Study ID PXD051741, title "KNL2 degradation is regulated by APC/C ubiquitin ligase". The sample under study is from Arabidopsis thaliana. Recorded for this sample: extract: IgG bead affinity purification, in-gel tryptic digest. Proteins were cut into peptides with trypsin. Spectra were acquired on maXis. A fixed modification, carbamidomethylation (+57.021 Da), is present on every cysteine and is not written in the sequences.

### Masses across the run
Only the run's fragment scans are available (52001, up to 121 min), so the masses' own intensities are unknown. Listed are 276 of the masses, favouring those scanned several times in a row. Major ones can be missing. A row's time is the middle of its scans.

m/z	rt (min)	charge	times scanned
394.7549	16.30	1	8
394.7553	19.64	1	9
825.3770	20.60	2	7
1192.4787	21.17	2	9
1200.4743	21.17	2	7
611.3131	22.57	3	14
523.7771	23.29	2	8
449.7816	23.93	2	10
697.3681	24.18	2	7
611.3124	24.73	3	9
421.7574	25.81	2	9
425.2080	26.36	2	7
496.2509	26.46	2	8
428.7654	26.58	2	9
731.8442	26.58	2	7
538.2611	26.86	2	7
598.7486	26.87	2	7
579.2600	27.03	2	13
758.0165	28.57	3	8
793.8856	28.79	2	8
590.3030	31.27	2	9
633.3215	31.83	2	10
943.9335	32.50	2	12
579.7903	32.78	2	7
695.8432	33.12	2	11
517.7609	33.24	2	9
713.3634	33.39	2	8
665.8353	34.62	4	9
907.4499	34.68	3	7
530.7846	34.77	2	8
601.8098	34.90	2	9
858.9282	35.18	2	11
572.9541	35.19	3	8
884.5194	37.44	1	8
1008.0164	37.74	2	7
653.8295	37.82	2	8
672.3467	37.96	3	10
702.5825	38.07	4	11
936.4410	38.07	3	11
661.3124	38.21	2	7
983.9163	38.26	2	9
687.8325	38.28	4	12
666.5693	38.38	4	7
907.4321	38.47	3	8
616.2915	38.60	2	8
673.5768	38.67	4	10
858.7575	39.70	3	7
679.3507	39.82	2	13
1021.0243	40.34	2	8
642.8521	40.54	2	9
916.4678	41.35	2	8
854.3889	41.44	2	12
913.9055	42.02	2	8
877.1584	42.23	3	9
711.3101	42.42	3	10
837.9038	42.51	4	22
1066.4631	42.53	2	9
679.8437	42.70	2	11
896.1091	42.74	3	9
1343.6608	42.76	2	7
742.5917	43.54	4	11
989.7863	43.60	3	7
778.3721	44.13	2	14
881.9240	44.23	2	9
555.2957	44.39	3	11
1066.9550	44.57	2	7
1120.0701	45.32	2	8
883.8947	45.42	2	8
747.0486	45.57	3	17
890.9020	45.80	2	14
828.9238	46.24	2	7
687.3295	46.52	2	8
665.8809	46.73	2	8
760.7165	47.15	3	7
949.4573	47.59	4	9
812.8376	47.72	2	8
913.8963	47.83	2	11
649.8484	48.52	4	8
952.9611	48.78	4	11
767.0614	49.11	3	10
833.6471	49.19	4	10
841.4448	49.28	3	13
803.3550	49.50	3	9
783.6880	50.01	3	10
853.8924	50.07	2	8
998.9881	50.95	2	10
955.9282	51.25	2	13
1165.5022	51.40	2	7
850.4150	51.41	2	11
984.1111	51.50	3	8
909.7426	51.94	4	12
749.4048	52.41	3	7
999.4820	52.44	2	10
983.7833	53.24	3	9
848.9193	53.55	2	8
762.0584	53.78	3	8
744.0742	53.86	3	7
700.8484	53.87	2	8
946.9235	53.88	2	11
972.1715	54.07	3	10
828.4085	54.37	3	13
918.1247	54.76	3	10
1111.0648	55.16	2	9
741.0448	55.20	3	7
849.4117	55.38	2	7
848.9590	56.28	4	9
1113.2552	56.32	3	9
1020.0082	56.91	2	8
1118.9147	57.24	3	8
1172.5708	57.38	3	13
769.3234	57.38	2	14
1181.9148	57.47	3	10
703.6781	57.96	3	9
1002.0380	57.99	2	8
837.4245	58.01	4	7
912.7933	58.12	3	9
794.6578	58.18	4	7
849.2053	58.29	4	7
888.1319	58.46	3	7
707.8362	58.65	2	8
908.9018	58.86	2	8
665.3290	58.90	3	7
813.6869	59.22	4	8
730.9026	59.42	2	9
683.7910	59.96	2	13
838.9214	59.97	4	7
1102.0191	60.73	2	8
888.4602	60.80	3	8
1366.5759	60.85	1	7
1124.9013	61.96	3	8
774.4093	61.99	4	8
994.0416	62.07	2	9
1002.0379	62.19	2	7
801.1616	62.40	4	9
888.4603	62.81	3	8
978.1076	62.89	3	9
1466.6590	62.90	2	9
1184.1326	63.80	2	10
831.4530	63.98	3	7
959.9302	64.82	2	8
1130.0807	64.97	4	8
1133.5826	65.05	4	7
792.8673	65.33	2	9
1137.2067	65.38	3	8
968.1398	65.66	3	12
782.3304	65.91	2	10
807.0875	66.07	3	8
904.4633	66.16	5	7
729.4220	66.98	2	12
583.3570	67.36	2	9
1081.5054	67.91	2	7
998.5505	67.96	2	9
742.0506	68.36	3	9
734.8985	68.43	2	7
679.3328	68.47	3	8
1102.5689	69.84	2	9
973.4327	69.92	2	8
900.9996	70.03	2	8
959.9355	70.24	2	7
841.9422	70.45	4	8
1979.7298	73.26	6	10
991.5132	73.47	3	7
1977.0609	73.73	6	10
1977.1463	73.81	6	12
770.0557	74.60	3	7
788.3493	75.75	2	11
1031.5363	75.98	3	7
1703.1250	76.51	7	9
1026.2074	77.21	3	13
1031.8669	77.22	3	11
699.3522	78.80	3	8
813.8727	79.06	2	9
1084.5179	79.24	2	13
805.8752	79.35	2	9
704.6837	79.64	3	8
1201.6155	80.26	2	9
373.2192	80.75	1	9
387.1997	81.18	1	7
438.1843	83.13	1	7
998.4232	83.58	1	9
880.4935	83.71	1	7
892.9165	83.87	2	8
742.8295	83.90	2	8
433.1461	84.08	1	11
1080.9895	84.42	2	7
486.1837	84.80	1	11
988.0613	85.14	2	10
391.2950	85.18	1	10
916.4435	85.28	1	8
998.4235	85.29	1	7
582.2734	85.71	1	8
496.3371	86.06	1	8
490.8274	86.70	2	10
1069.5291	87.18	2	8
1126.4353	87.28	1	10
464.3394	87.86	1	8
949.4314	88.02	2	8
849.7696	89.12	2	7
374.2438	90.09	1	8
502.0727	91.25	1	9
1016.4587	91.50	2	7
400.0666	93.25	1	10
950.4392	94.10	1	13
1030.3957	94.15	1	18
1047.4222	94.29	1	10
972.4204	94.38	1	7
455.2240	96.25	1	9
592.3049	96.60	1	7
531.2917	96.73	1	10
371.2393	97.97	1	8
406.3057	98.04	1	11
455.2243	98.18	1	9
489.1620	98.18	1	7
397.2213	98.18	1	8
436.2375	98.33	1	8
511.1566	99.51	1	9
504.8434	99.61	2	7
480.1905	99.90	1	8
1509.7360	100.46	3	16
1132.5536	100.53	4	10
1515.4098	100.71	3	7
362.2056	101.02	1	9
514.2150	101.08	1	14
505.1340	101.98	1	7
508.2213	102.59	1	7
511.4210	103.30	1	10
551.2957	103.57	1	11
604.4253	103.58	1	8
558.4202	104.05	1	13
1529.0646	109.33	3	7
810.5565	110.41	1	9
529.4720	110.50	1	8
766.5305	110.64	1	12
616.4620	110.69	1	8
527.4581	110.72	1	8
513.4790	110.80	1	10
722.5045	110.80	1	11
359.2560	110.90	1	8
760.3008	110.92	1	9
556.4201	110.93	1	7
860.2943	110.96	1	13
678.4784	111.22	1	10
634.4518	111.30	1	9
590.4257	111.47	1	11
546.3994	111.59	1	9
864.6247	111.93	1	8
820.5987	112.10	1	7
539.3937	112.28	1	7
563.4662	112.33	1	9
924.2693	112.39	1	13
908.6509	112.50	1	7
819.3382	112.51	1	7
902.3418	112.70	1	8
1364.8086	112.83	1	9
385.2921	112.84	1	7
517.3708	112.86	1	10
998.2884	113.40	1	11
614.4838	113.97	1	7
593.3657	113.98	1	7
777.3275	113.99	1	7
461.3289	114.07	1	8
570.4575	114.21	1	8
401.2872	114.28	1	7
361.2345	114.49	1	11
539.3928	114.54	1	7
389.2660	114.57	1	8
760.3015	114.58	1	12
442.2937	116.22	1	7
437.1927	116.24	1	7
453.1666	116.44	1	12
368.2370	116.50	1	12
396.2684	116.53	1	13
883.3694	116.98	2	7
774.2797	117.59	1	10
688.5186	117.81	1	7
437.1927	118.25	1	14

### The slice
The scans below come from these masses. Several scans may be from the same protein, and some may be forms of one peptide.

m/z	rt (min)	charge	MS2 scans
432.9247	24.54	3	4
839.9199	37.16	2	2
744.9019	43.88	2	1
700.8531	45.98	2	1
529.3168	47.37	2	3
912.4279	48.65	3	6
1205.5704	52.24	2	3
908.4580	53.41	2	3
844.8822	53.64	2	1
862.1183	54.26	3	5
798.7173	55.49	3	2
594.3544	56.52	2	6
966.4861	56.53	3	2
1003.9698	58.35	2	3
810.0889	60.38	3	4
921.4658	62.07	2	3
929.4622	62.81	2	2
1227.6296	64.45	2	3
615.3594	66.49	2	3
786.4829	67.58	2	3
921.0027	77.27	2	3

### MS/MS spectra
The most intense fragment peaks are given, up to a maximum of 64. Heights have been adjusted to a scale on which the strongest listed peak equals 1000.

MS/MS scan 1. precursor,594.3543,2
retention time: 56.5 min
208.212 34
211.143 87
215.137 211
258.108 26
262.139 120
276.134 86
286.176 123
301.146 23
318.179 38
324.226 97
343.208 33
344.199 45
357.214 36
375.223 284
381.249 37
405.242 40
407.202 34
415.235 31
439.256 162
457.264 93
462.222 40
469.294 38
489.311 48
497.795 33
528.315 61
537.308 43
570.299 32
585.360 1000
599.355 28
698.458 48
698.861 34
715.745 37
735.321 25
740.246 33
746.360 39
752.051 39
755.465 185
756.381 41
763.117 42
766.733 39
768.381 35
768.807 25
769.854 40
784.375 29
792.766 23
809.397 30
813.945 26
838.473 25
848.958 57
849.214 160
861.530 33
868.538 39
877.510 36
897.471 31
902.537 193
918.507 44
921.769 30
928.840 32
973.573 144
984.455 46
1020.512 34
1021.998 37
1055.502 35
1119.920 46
Interpreted peaks: [(262.139, "y2"), (375.223, "y3"), (585.360, "y5"), (755.465, "y7"), (902.537, "y8"), (973.573, "y9"), (215.137, "b2"), (286.176, "b3"), (357.214, "y3-H2O"), (415.235, "b4-H2O"), (211.143, "internal-IP"), (276.134, "internal-AFG"), (318.179, "internal-FGI"), (324.226, "internal-IPI"), (381.249, "internal-GIPI"), (439.256, "internal-PIID")]
Sequence: TLAFGIPIIDK, almost certain
From: DEAD-box ATP-dependent RNA helicase 53, mitochondrial (RH53, Q9LUW5) (or a close relative)

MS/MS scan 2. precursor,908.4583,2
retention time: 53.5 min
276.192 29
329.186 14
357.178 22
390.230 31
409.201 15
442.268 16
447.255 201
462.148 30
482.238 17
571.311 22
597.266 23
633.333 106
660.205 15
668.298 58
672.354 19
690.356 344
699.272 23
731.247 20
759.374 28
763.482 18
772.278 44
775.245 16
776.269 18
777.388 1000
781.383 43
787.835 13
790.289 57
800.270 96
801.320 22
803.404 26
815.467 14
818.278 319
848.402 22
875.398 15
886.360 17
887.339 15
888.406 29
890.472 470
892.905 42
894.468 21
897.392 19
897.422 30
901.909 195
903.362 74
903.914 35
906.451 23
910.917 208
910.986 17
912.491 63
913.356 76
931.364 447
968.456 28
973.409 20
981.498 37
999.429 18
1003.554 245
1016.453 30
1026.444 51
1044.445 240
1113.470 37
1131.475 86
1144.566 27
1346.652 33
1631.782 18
Interpreted peaks: [(482.238, "y4"), (597.266, "y5"), (668.298, "y6"), (781.383, "y7"), (894.468, "y8"), (981.498, "y9"), (1144.566, "y10"), (1346.652, "y12"), (1631.782, "y15"), (357.178, "b4"), (571.311, "b6"), (672.354, "b7")]
Sequence: LADGITTYSIIADSYGR, highly likely
From: DEAD-box ATP-dependent RNA helicase 53, mitochondrial (RH53, Q9LUW5)

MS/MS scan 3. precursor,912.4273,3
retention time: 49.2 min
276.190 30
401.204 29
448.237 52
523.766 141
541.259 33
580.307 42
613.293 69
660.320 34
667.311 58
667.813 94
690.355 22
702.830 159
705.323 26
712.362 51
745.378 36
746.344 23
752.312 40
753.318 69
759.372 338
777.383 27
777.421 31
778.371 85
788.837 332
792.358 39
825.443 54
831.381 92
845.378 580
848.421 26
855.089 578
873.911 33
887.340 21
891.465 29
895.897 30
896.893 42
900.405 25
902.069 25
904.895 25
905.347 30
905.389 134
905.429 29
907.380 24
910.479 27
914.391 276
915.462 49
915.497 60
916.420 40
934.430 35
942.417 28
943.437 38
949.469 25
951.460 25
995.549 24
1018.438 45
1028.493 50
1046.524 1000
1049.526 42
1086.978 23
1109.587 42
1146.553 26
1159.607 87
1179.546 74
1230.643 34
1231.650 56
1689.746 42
Interpreted peaks: no ion series assigned
Sequence: no confident match

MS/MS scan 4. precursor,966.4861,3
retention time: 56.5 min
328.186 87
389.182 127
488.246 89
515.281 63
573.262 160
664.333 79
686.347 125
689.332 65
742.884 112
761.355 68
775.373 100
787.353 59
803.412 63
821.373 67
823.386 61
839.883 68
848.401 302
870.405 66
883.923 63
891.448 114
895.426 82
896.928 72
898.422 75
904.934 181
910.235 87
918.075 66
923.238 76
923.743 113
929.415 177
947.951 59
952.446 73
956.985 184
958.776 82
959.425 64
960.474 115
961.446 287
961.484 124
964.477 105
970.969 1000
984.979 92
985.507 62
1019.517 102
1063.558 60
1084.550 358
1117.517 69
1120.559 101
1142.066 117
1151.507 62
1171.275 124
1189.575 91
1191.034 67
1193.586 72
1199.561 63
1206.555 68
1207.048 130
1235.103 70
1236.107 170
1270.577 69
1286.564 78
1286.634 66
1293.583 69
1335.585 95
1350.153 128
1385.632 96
Interpreted peaks: [(573.262, "y5"), (686.347, "y6"), (1019.517, "y9"), (956.985, "y17^2+"), (1084.550, "y20^2+"), (1142.066, "y21^2+"), (1236.107, "y23^2+"), (1350.153, "y25^2+"), (328.186, "b3"), (960.474, "precursor-H2O^3+")]
Sequence: VVEVSTDPSAPSRPVDELFSVIPEDGR, highly likely
From: Protein PLASTID TRANSCRIPTIONALLY ACTIVE 16, chloroplastic (PTAC16, Q9STF2)

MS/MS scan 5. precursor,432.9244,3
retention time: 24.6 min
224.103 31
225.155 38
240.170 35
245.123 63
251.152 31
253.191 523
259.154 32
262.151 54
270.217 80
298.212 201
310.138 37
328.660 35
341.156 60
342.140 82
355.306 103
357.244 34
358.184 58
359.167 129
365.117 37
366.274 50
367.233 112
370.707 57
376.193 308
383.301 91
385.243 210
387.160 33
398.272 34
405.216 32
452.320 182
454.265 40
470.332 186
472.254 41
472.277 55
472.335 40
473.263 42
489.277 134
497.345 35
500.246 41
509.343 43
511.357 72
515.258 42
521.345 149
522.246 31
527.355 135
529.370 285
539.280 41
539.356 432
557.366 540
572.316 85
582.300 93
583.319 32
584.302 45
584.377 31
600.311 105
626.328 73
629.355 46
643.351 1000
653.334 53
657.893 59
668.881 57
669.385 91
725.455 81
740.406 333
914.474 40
Interpreted peaks: no ion series assigned
Sequence: unassigned

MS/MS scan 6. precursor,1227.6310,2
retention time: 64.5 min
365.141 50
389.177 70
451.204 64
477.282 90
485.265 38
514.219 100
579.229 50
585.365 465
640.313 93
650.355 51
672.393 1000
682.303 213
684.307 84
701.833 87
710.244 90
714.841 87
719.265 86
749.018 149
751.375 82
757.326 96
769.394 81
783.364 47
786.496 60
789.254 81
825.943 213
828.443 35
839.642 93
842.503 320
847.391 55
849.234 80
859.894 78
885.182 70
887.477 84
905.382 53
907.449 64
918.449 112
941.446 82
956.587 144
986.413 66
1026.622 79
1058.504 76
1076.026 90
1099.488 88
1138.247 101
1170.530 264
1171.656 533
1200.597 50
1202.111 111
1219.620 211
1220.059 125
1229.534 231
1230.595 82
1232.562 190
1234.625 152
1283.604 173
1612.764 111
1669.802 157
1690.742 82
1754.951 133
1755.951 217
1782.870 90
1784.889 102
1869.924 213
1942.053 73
Interpreted peaks: [(585.365, "y5"), (672.393, "y6"), (842.503, "y8"), (1171.656, "y11"), (1754.951, "y18"), (514.219, "b5"), (757.326, "b8"), (986.413, "b11"), (1099.488, "b12"), (1170.530, "b13"), (1283.604, "b14"), (1612.764, "b17"), (1669.802, "b18"), (1782.870, "b19"), (1869.924, "b20"), (682.303, "b7-H2O"), (1755.951, "y18 isotope")]
Sequence: [+26.0157]-VGDSESVGGDGLAISELGISPEIVK, less likely
From: DEAD-box ATP-dependent RNA helicase 53, mitochondrial (RH53, Q9LUW5), if the peptide is right

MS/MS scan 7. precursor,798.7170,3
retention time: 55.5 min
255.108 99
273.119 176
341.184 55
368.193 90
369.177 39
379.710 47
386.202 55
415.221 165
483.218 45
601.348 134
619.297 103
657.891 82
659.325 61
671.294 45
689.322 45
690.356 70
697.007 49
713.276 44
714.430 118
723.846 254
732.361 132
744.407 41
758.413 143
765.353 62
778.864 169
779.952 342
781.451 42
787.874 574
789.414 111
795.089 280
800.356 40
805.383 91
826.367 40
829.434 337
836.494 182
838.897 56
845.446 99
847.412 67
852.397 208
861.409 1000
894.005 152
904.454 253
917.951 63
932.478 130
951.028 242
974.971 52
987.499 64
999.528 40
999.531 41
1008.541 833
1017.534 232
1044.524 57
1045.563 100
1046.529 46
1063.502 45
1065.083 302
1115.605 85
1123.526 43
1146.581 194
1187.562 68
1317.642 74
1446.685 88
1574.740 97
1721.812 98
Interpreted peaks: [(619.297, "y5"), (829.434, "y7"), (415.221, "y7^2+"), (987.499, "y9"), (1044.524, "y10"), (1187.562, "b11")]
Sequence: ESAPSLDTICLYGGTPIGQQMR, about even
From: DEAD-box ATP-dependent RNA helicase 53, mitochondrial (RH53, Q9LUW5) (or a close relative), if the peptide is right

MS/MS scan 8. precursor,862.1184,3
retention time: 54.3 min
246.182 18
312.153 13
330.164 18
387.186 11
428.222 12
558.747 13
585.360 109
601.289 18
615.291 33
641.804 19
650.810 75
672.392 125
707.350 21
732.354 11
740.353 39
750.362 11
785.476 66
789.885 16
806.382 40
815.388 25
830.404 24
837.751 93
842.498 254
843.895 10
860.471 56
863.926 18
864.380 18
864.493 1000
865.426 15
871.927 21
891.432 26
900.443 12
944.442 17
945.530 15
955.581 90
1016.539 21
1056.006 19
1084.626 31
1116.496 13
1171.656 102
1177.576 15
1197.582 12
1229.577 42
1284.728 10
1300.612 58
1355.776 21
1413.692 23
Interpreted peaks: [(246.182, "y2"), (585.360, "y5"), (672.392, "y6"), (785.476, "y7"), (842.498, "y8"), (955.581, "y9"), (1084.626, "y10"), (1171.656, "y11"), (1284.728, "y12"), (1355.776, "y13"), (428.222, "b4"), (830.404, "b8"), (944.442, "b10"), (1116.496, "b12"), (558.747, "b12^2+"), (1229.577, "b13"), (615.291, "b13^2+"), (1300.612, "b14"), (650.810, "b14^2+"), (1413.692, "b15"), (707.350, "b15^2+"), (815.388, "b17^2+"), (871.927, "b18^2+"), (900.443, "b19^2+"), (641.804, "b14-H2O^2+"), (806.382, "b17-H2O^2+"), (891.432, "b19-H2O^2+"), (312.153, "internal-ISE-H2O"), (330.164, "internal-ISE"), (387.186, "internal-SELG")]
Sequence: RVGDSESVGGDGLAISELGISPEIVK, almost certain
From: DEAD-box ATP-dependent RNA helicase 53, mitochondrial (RH53, Q9LUW5)

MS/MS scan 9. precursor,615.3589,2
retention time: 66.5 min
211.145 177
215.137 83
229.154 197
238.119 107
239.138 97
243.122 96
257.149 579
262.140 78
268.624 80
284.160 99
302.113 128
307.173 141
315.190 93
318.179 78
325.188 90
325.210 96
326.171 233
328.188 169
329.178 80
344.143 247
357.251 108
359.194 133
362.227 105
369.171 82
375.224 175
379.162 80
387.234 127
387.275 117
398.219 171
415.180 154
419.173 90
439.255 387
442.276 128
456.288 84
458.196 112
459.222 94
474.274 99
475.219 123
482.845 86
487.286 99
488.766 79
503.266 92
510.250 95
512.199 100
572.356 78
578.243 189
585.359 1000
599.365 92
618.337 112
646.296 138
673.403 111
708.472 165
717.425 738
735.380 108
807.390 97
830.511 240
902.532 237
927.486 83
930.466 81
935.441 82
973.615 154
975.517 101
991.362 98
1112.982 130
Compared with scan 1, the neutral mass is about 42.01 Da heavier. Recurring here: that scan's y2, y3, y5 and y8. Moved by the same mass: scan 1's b2 to 257.149, b3 to 328.188.
Interpreted peaks: [(262.140, "y2"), (375.224, "y3"), (585.359, "y5"), (902.532, "y8"), (487.286, "y9^2+"), (257.149, "b2"), (328.188, "b3"), (239.138, "b2-H2O"), (229.154, "a2"), (318.179, "internal-FGI"), (439.255, "internal-PIID")]
Sequence: [+42.0106]-TLAFGIPIIDK, highly likely
From: DEAD-box ATP-dependent RNA helicase 53, mitochondrial (RH53, Q9LUW5) (or a close relative)

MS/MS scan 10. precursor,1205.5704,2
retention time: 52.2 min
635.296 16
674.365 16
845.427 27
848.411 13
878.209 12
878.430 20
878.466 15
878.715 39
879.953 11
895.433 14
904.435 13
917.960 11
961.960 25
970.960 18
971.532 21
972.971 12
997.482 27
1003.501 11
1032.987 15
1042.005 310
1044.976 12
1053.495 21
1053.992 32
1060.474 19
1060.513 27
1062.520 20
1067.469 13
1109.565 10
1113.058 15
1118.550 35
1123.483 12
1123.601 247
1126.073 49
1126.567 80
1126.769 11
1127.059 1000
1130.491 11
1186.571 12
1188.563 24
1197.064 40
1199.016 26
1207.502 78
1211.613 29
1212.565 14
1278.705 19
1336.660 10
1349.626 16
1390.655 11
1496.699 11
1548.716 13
Interpreted peaks: [(635.296, "y5"), (845.427, "y7"), (1003.501, "y9"), (1060.513, "y10"), (1336.660, "y12"), (1496.699, "y13"), (904.435, "y16-H2O^2+"), (1053.495, "y19-NH3^2+"), (1197.064, "precursor-NH3^2+"), (1053.992, "y19-NH3^2+ isotope")]
Sequence: ESAPSLDTICLYGGTPIGQQM[+15.9949]R, highly likely
From: DEAD-box ATP-dependent RNA helicase 53, mitochondrial (RH53, Q9LUW5) (or a close relative)

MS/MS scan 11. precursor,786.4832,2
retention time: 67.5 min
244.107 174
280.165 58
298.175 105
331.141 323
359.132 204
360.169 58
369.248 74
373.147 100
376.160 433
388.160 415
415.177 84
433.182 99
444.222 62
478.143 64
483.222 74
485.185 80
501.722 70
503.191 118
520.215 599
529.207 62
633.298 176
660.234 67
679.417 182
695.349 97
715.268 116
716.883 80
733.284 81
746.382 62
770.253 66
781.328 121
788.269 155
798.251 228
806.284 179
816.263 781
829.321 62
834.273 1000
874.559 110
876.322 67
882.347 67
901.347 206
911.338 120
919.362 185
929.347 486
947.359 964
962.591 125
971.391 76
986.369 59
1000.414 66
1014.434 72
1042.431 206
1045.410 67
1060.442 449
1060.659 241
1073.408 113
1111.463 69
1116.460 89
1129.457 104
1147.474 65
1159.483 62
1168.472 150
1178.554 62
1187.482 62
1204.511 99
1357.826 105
Interpreted peaks: [(874.559, "y8"), (1060.659, "y10"), (1357.826, "y13"), (679.417, "y13^2+")]
Sequence: LTPSLVSTTLLSLVK, about even
From: Pentatricopeptide repeat-containing protein At2g15630, mitochondrial (At2g15630, Q9ZQF1), if the peptide is right

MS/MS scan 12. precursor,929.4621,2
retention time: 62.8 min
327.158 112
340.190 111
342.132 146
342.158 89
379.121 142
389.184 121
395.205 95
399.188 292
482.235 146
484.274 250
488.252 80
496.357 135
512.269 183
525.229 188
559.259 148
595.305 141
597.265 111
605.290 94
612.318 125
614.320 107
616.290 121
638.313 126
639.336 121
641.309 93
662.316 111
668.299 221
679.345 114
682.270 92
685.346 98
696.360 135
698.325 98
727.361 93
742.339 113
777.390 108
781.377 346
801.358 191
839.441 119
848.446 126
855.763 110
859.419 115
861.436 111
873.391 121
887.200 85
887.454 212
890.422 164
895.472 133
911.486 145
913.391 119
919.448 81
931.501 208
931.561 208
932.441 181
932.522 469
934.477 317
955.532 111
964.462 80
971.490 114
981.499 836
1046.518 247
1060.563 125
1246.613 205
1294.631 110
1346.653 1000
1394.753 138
Compared with scan 2, the neutral mass is about 42.01 Da heavier. The peaks in common include that scan's y4, y5, y6, y7, y9 and y12. Shifted by that mass: scan 2's b4 to 399.188.
Interpreted peaks: [(395.205, "y3"), (482.235, "y4"), (597.265, "y5"), (668.299, "y6"), (781.377, "y7"), (981.499, "y9"), (1346.653, "y12"), (399.188, "b4"), (512.269, "b5"), (964.462, "b9"), (595.305, "b6-H2O"), (696.360, "b7-H2O"), (859.419, "b8-H2O"), (484.274, "a5")]
Sequence: [+42.0106]-LADGITTYSIIADSYGR, highly likely
From: DEAD-box ATP-dependent RNA helicase 53, mitochondrial (RH53, Q9LUW5)

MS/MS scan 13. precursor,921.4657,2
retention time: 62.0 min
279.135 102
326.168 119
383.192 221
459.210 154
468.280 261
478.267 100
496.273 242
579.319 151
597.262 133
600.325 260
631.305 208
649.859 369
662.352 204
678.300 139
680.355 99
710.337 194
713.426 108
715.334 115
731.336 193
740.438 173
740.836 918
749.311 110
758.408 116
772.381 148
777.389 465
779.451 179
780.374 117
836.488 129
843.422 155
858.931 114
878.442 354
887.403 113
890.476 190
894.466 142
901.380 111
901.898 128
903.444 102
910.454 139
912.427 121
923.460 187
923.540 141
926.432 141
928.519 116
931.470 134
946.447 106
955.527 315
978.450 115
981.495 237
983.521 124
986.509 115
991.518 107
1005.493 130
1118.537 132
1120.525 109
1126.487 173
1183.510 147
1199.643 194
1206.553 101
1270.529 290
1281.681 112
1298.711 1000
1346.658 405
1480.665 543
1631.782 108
Interpreted peaks: [(597.262, "y5"), (894.466, "y8"), (981.495, "y9"), (1346.658, "y12"), (1631.782, "y15"), (326.168, "b3"), (383.192, "b4"), (496.273, "b5"), (478.267, "b5-H2O"), (579.319, "b6-H2O"), (680.355, "b7-H2O"), (843.422, "b8-H2O"), (468.280, "a5")]
Sequence: [+26.0157]-LADGITTYSIIADSYGR, about even
From: DEAD-box ATP-dependent RNA helicase 53, mitochondrial (RH53, Q9LUW5), if the peptide is right

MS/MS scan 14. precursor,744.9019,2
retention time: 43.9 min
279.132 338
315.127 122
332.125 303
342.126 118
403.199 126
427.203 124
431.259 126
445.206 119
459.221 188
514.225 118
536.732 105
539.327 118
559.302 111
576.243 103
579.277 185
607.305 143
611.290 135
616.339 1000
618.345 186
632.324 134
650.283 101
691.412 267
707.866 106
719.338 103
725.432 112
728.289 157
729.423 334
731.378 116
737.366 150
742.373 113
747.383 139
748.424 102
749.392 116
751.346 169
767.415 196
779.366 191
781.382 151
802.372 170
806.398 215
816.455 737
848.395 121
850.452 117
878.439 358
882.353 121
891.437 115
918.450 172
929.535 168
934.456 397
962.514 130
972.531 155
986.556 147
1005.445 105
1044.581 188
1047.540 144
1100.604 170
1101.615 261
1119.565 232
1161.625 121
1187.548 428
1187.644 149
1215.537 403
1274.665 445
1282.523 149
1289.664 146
Interpreted peaks: [(616.339, "y6"), (729.423, "y7"), (816.455, "y8"), (929.535, "y9"), (986.556, "y10"), (1100.604, "y12"), (1187.644, "y13"), (1274.665, "y14"), (742.373, "b9-H2O")]
Sequence: TLSSGGGLSIPSLGSR, almost certain
From: NOT2/NOT3/NOT5 C-terminal domain-containing protein (AN1_LOCUS836, A0A654EIE3)

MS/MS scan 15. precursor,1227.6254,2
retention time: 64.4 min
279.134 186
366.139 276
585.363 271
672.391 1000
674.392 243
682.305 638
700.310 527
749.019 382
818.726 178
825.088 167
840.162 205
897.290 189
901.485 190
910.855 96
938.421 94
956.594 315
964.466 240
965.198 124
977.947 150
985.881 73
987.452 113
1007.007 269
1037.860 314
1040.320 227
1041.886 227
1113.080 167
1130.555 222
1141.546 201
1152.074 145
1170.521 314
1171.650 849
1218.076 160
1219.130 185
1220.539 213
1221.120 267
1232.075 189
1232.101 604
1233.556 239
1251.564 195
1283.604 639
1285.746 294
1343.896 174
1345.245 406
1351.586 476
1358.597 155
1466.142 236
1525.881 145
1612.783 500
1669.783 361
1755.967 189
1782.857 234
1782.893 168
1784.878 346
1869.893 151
Interpreted peaks: [(585.363, "y5"), (672.391, "y6"), (1171.650, "y11"), (1525.881, "y15"), (700.310, "b7"), (1170.521, "b13"), (1283.604, "b14"), (1612.783, "b17"), (1669.783, "b18"), (1782.857, "b19"), (1869.893, "b20"), (682.305, "b7-H2O"), (1219.130, "precursor-NH3^2+")]
Sequence: [+26.0157]-VGDSESVGGDGLAISELGISPEIVK, less likely
From: DEAD-box ATP-dependent RNA helicase 53, mitochondrial (RH53, Q9LUW5), if the peptide is right

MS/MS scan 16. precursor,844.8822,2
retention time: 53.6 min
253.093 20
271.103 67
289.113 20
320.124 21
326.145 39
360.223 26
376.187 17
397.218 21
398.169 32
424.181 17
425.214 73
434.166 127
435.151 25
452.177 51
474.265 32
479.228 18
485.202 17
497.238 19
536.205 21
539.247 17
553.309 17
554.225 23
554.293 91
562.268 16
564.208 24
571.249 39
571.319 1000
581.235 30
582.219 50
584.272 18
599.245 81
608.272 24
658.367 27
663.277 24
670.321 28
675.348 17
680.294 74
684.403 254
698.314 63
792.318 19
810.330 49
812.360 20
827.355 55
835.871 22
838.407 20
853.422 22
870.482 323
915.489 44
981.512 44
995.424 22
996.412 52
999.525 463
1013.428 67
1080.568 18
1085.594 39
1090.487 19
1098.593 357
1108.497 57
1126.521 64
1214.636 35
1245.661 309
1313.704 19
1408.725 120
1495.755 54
Interpreted peaks: [(658.367, "y5"), (835.871, "precursor-H2O^2+")]
Sequence: QSMM[+15.9949]FSATMPSWIR, less likely; QSMMFSATM[+15.9949]PSWIR, less likely; QSM[+15.9949]MFSATMPSWIR, less likely
The peaks do not settle the modification site.
From: DEAD-box ATP-dependent RNA helicase 53, mitochondrial (RH53, Q9LUW5) (or a close relative), if the peptide is right

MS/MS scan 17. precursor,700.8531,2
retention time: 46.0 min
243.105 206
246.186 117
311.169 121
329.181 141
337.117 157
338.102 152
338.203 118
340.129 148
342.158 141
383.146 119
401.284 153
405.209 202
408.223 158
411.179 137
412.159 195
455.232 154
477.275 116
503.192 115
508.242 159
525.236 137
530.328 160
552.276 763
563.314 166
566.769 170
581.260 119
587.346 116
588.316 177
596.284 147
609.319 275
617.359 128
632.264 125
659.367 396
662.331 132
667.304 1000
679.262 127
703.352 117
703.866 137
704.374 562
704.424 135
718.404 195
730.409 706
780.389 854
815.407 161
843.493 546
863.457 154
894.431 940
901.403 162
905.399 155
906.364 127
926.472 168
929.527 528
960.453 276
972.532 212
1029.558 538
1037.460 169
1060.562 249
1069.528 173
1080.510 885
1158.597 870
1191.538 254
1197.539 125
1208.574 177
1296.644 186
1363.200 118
Interpreted peaks: [(401.284, "y3"), (530.328, "y4"), (659.367, "y5"), (730.409, "y6"), (843.493, "y7"), (972.532, "y8"), (1029.558, "y9"), (1158.597, "y10"), (243.105, "b2"), (1208.574, "b11-H2O")]
Sequence: NQEGELAEELLR, almost certain
From: Pentatricopeptide repeat-containing protein At2g15630, mitochondrial (At2g15630, Q9ZQF1)

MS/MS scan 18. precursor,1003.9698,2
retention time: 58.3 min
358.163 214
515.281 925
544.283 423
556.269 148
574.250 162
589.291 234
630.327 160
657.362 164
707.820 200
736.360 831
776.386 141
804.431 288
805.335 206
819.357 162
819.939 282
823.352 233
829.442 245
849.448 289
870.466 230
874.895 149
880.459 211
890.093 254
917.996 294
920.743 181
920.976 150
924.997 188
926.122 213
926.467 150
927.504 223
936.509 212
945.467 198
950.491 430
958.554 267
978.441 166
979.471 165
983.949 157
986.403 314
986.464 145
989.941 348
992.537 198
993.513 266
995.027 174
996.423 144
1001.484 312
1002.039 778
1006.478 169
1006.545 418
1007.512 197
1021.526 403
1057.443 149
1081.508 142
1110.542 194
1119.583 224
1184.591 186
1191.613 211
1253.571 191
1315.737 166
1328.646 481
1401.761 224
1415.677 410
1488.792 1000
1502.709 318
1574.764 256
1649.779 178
Interpreted peaks: [(589.291, "y5"), (736.360, "y6"), (849.448, "y7"), (950.491, "y8"), (1021.526, "y9"), (1184.591, "y10"), (1328.646, "y12"), (1415.677, "y13"), (1502.709, "y14"), (1649.779, "y15"), (358.163, "b3"), (823.352, "b8"), (986.403, "b9"), (1057.443, "b10"), (574.250, "b5-H2O"), (805.335, "b8-H2O"), (1253.571, "b12-H2O")]
Sequence: IEDFSSGSYATIFGDEIR, almost certain
From: CCAAT-binding factor domain-containing protein (C24_LOCUS7924, A0A5S9WZ01)

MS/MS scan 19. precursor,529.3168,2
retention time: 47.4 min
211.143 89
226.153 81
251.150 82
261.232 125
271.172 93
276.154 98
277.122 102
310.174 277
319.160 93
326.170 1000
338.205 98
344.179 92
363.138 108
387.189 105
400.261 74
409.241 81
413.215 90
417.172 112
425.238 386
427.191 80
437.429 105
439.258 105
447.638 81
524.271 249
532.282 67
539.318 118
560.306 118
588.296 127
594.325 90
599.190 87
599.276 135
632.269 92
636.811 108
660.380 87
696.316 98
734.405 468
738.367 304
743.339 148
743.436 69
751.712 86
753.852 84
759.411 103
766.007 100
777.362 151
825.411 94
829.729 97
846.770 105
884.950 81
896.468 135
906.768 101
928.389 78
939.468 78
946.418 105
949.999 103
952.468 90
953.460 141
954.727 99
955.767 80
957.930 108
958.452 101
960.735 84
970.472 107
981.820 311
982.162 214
Interpreted peaks: [(310.174, "y2"), (409.241, "y3"), (524.271, "y4"), (734.405, "y6"), (211.143, "b2")]
Sequence: LPLPIDVYK, highly likely
From: CCAAT-binding factor domain-containing protein (C24_LOCUS7924, A0A5S9WZ01)

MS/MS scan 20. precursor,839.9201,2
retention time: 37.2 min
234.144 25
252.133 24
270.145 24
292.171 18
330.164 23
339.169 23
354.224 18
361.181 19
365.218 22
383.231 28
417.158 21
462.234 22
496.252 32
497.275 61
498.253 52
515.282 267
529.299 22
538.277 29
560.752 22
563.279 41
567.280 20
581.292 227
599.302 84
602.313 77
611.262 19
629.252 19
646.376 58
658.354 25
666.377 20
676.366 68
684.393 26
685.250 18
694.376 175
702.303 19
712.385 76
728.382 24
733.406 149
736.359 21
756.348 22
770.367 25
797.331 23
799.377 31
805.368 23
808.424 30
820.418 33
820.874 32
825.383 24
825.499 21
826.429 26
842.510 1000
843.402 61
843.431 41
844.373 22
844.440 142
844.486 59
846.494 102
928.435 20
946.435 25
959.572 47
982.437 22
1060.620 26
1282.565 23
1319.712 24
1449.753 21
Interpreted peaks: [(234.144, "y2"), (646.376, "y6"), (733.406, "y7"), (846.494, "y8"), (959.572, "y9"), (1060.620, "y10"), (1319.712, "y13"), (417.158, "b4"), (946.435, "b9"), (928.435, "b9-H2O")]
Sequence: TEEGDSTLLSPTTISK, highly likely
From: CCAAT-binding factor domain-containing protein (C24_LOCUS7924, A0A5S9WZ01)

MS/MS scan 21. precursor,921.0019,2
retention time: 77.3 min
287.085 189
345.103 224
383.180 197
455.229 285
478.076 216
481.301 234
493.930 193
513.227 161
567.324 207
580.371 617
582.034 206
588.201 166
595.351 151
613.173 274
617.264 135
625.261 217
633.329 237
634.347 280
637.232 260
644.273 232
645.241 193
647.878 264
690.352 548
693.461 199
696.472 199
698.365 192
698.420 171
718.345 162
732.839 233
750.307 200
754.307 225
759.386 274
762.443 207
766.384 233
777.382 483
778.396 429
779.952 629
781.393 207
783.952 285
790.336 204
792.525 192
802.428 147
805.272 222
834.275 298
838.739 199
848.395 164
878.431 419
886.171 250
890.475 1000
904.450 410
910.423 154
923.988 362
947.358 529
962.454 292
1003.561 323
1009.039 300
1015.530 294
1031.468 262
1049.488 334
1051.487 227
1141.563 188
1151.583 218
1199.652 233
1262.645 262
Interpreted peaks: [(962.454, "y8"), (1049.488, "y9"), (481.301, "b4"), (580.371, "b5"), (693.461, "b6"), (792.525, "b7"), (1031.468, "y9-H2O")]
Sequence: [+26.0157]-LLLDVLVSQQSEDSLR, about even
From: CCAAT-binding factor domain-containing protein (C24_LOCUS7924, A0A5S9WZ01), if the peptide is right

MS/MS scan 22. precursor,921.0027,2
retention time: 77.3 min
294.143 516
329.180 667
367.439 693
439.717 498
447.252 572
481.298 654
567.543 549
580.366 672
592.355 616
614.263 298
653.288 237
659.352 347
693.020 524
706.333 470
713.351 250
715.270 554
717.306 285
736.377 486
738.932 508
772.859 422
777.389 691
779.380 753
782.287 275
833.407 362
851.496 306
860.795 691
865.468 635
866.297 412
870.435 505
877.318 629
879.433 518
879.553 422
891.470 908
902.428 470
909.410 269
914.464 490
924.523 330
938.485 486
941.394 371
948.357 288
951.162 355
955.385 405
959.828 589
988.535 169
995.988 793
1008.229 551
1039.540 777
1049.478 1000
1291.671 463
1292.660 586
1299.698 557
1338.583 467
Interpreted peaks: [(706.333, "y6"), (1049.478, "y9"), (481.298, "b4"), (580.366, "b5"), (879.553, "b8")]
Sequence: [+26.0157]-LLLDVLVSQQSEDSLR, about even
From: CCAAT-binding factor domain-containing protein (C24_LOCUS7924, A0A5S9WZ01), if the peptide is right

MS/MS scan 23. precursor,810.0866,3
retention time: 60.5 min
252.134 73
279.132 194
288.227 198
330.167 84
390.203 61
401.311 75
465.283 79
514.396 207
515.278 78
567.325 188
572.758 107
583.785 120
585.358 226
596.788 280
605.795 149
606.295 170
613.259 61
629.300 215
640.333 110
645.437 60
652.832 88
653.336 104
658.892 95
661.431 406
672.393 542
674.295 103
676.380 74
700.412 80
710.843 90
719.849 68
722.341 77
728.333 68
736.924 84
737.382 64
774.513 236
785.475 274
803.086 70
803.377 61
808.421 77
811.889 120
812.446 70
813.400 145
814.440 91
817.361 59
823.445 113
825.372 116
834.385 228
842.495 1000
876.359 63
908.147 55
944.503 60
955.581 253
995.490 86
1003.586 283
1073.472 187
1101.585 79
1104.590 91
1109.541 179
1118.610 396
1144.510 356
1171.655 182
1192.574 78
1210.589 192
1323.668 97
Relative to scan 8, the neutral mass is about 156.10 Da lighter. The peaks in common include that scan's y5, y6, y7, y8, y9 and y11. Shifted by that mass: scan 8's b8 to 674.295 (b7 here), b13 to 1073.472 (b12 here), b14 to 1144.510 (b13 here).
Interpreted peaks: [(585.358, "y5"), (672.393, "y6"), (785.475, "y7"), (842.495, "y8"), (955.581, "y9"), (1171.655, "y11"), (674.295, "b7"), (1073.472, "b12"), (1144.510, "b13"), (812.446, "y16-NH3^2+"), (330.167, "internal-ISE")]
Sequence: VGDSESVGGDGLAISELGISPEIVK, highly likely
From: DEAD-box ATP-dependent RNA helicase 53, mitochondrial (RH53, Q9LUW5)

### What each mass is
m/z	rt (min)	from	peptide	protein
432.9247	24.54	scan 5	not assigned	-
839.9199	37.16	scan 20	TEEGDSTLLSPTTISK	CCAAT-binding factor domain-containing protein (A0A5S9WZ01)
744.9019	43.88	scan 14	TLSSGGGLSIPSLGSR	NOT2/NOT3/NOT5 C-terminal domain-containing protein (A0A654EIE3)
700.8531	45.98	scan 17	NQEGELAEELLR	At2g15630
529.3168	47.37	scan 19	LPLPIDVYK	CCAAT-binding factor domain-containing protein (A0A5S9WZ01)
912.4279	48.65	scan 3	not assigned	-
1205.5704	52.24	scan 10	ESAPSLDTICLYGGTPIGQQM[+15.9949]R	RH53 (or a close relative)
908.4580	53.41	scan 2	LADGITTYSIIADSYGR	RH53
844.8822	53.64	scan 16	QSMM[+15.9949]FSATMPSWIR (only a guess)	RH53 (or a close relative), if the peptide is right
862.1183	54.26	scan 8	RVGDSESVGGDGLAISELGISPEIVK	RH53
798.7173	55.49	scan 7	ESAPSLDTICLYGGTPIGQQMR (uncertain)	RH53 (or a close relative), if the peptide is right
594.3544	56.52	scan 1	TLAFGIPIIDK	RH53 (or a close relative)
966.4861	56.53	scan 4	VVEVSTDPSAPSRPVDELFSVIPEDGR	PTAC16
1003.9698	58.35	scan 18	IEDFSSGSYATIFGDEIR	CCAAT-binding factor domain-containing protein (A0A5S9WZ01)
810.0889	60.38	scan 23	VGDSESVGGDGLAISELGISPEIVK	RH53
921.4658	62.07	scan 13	[+26.0157]-LADGITTYSIIADSYGR (only a guess)	RH53, if the peptide is right
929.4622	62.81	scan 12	[+42.0106]-LADGITTYSIIADSYGR	RH53
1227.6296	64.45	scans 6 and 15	[+26.0157]-VGDSESVGGDGLAISELGISPEIVK (only a guess)	RH53, if the peptide is right
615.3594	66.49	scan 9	[+42.0106]-TLAFGIPIIDK	RH53 (or a close relative)
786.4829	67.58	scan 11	LTPSLVSTTLLSLVK (uncertain)	At2g15630, if the peptide is right
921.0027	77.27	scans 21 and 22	[+26.0157]-LLLDVLVSQQSEDSLR (only a guess)	CCAAT-binding factor domain-containing protein (A0A5S9WZ01), if the peptide is right

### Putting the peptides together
- Scans 1, 2, 8, 9, 10, 12 and 23: 5 peptides of DEAD-box ATP-dependent RNA helicase 53, mitochondrial (RH53, Q9LUW5). These scans cover residues 92-117, 155-165, 200-221 and 319-335 of its 616 residues. 2 of the peptides could also come from a close relative. Scans 6, 7, 13, 15 and 16 may belong here too.
- Scans 18, 19 and 20: 3 peptides of CCAAT-binding factor domain-containing protein (C24_LOCUS7924, A0A5S9WZ01). These scans cover residues 261-276, 292-300 and 523-540 of its 578 residues. Scans 21 and 22 may belong here too.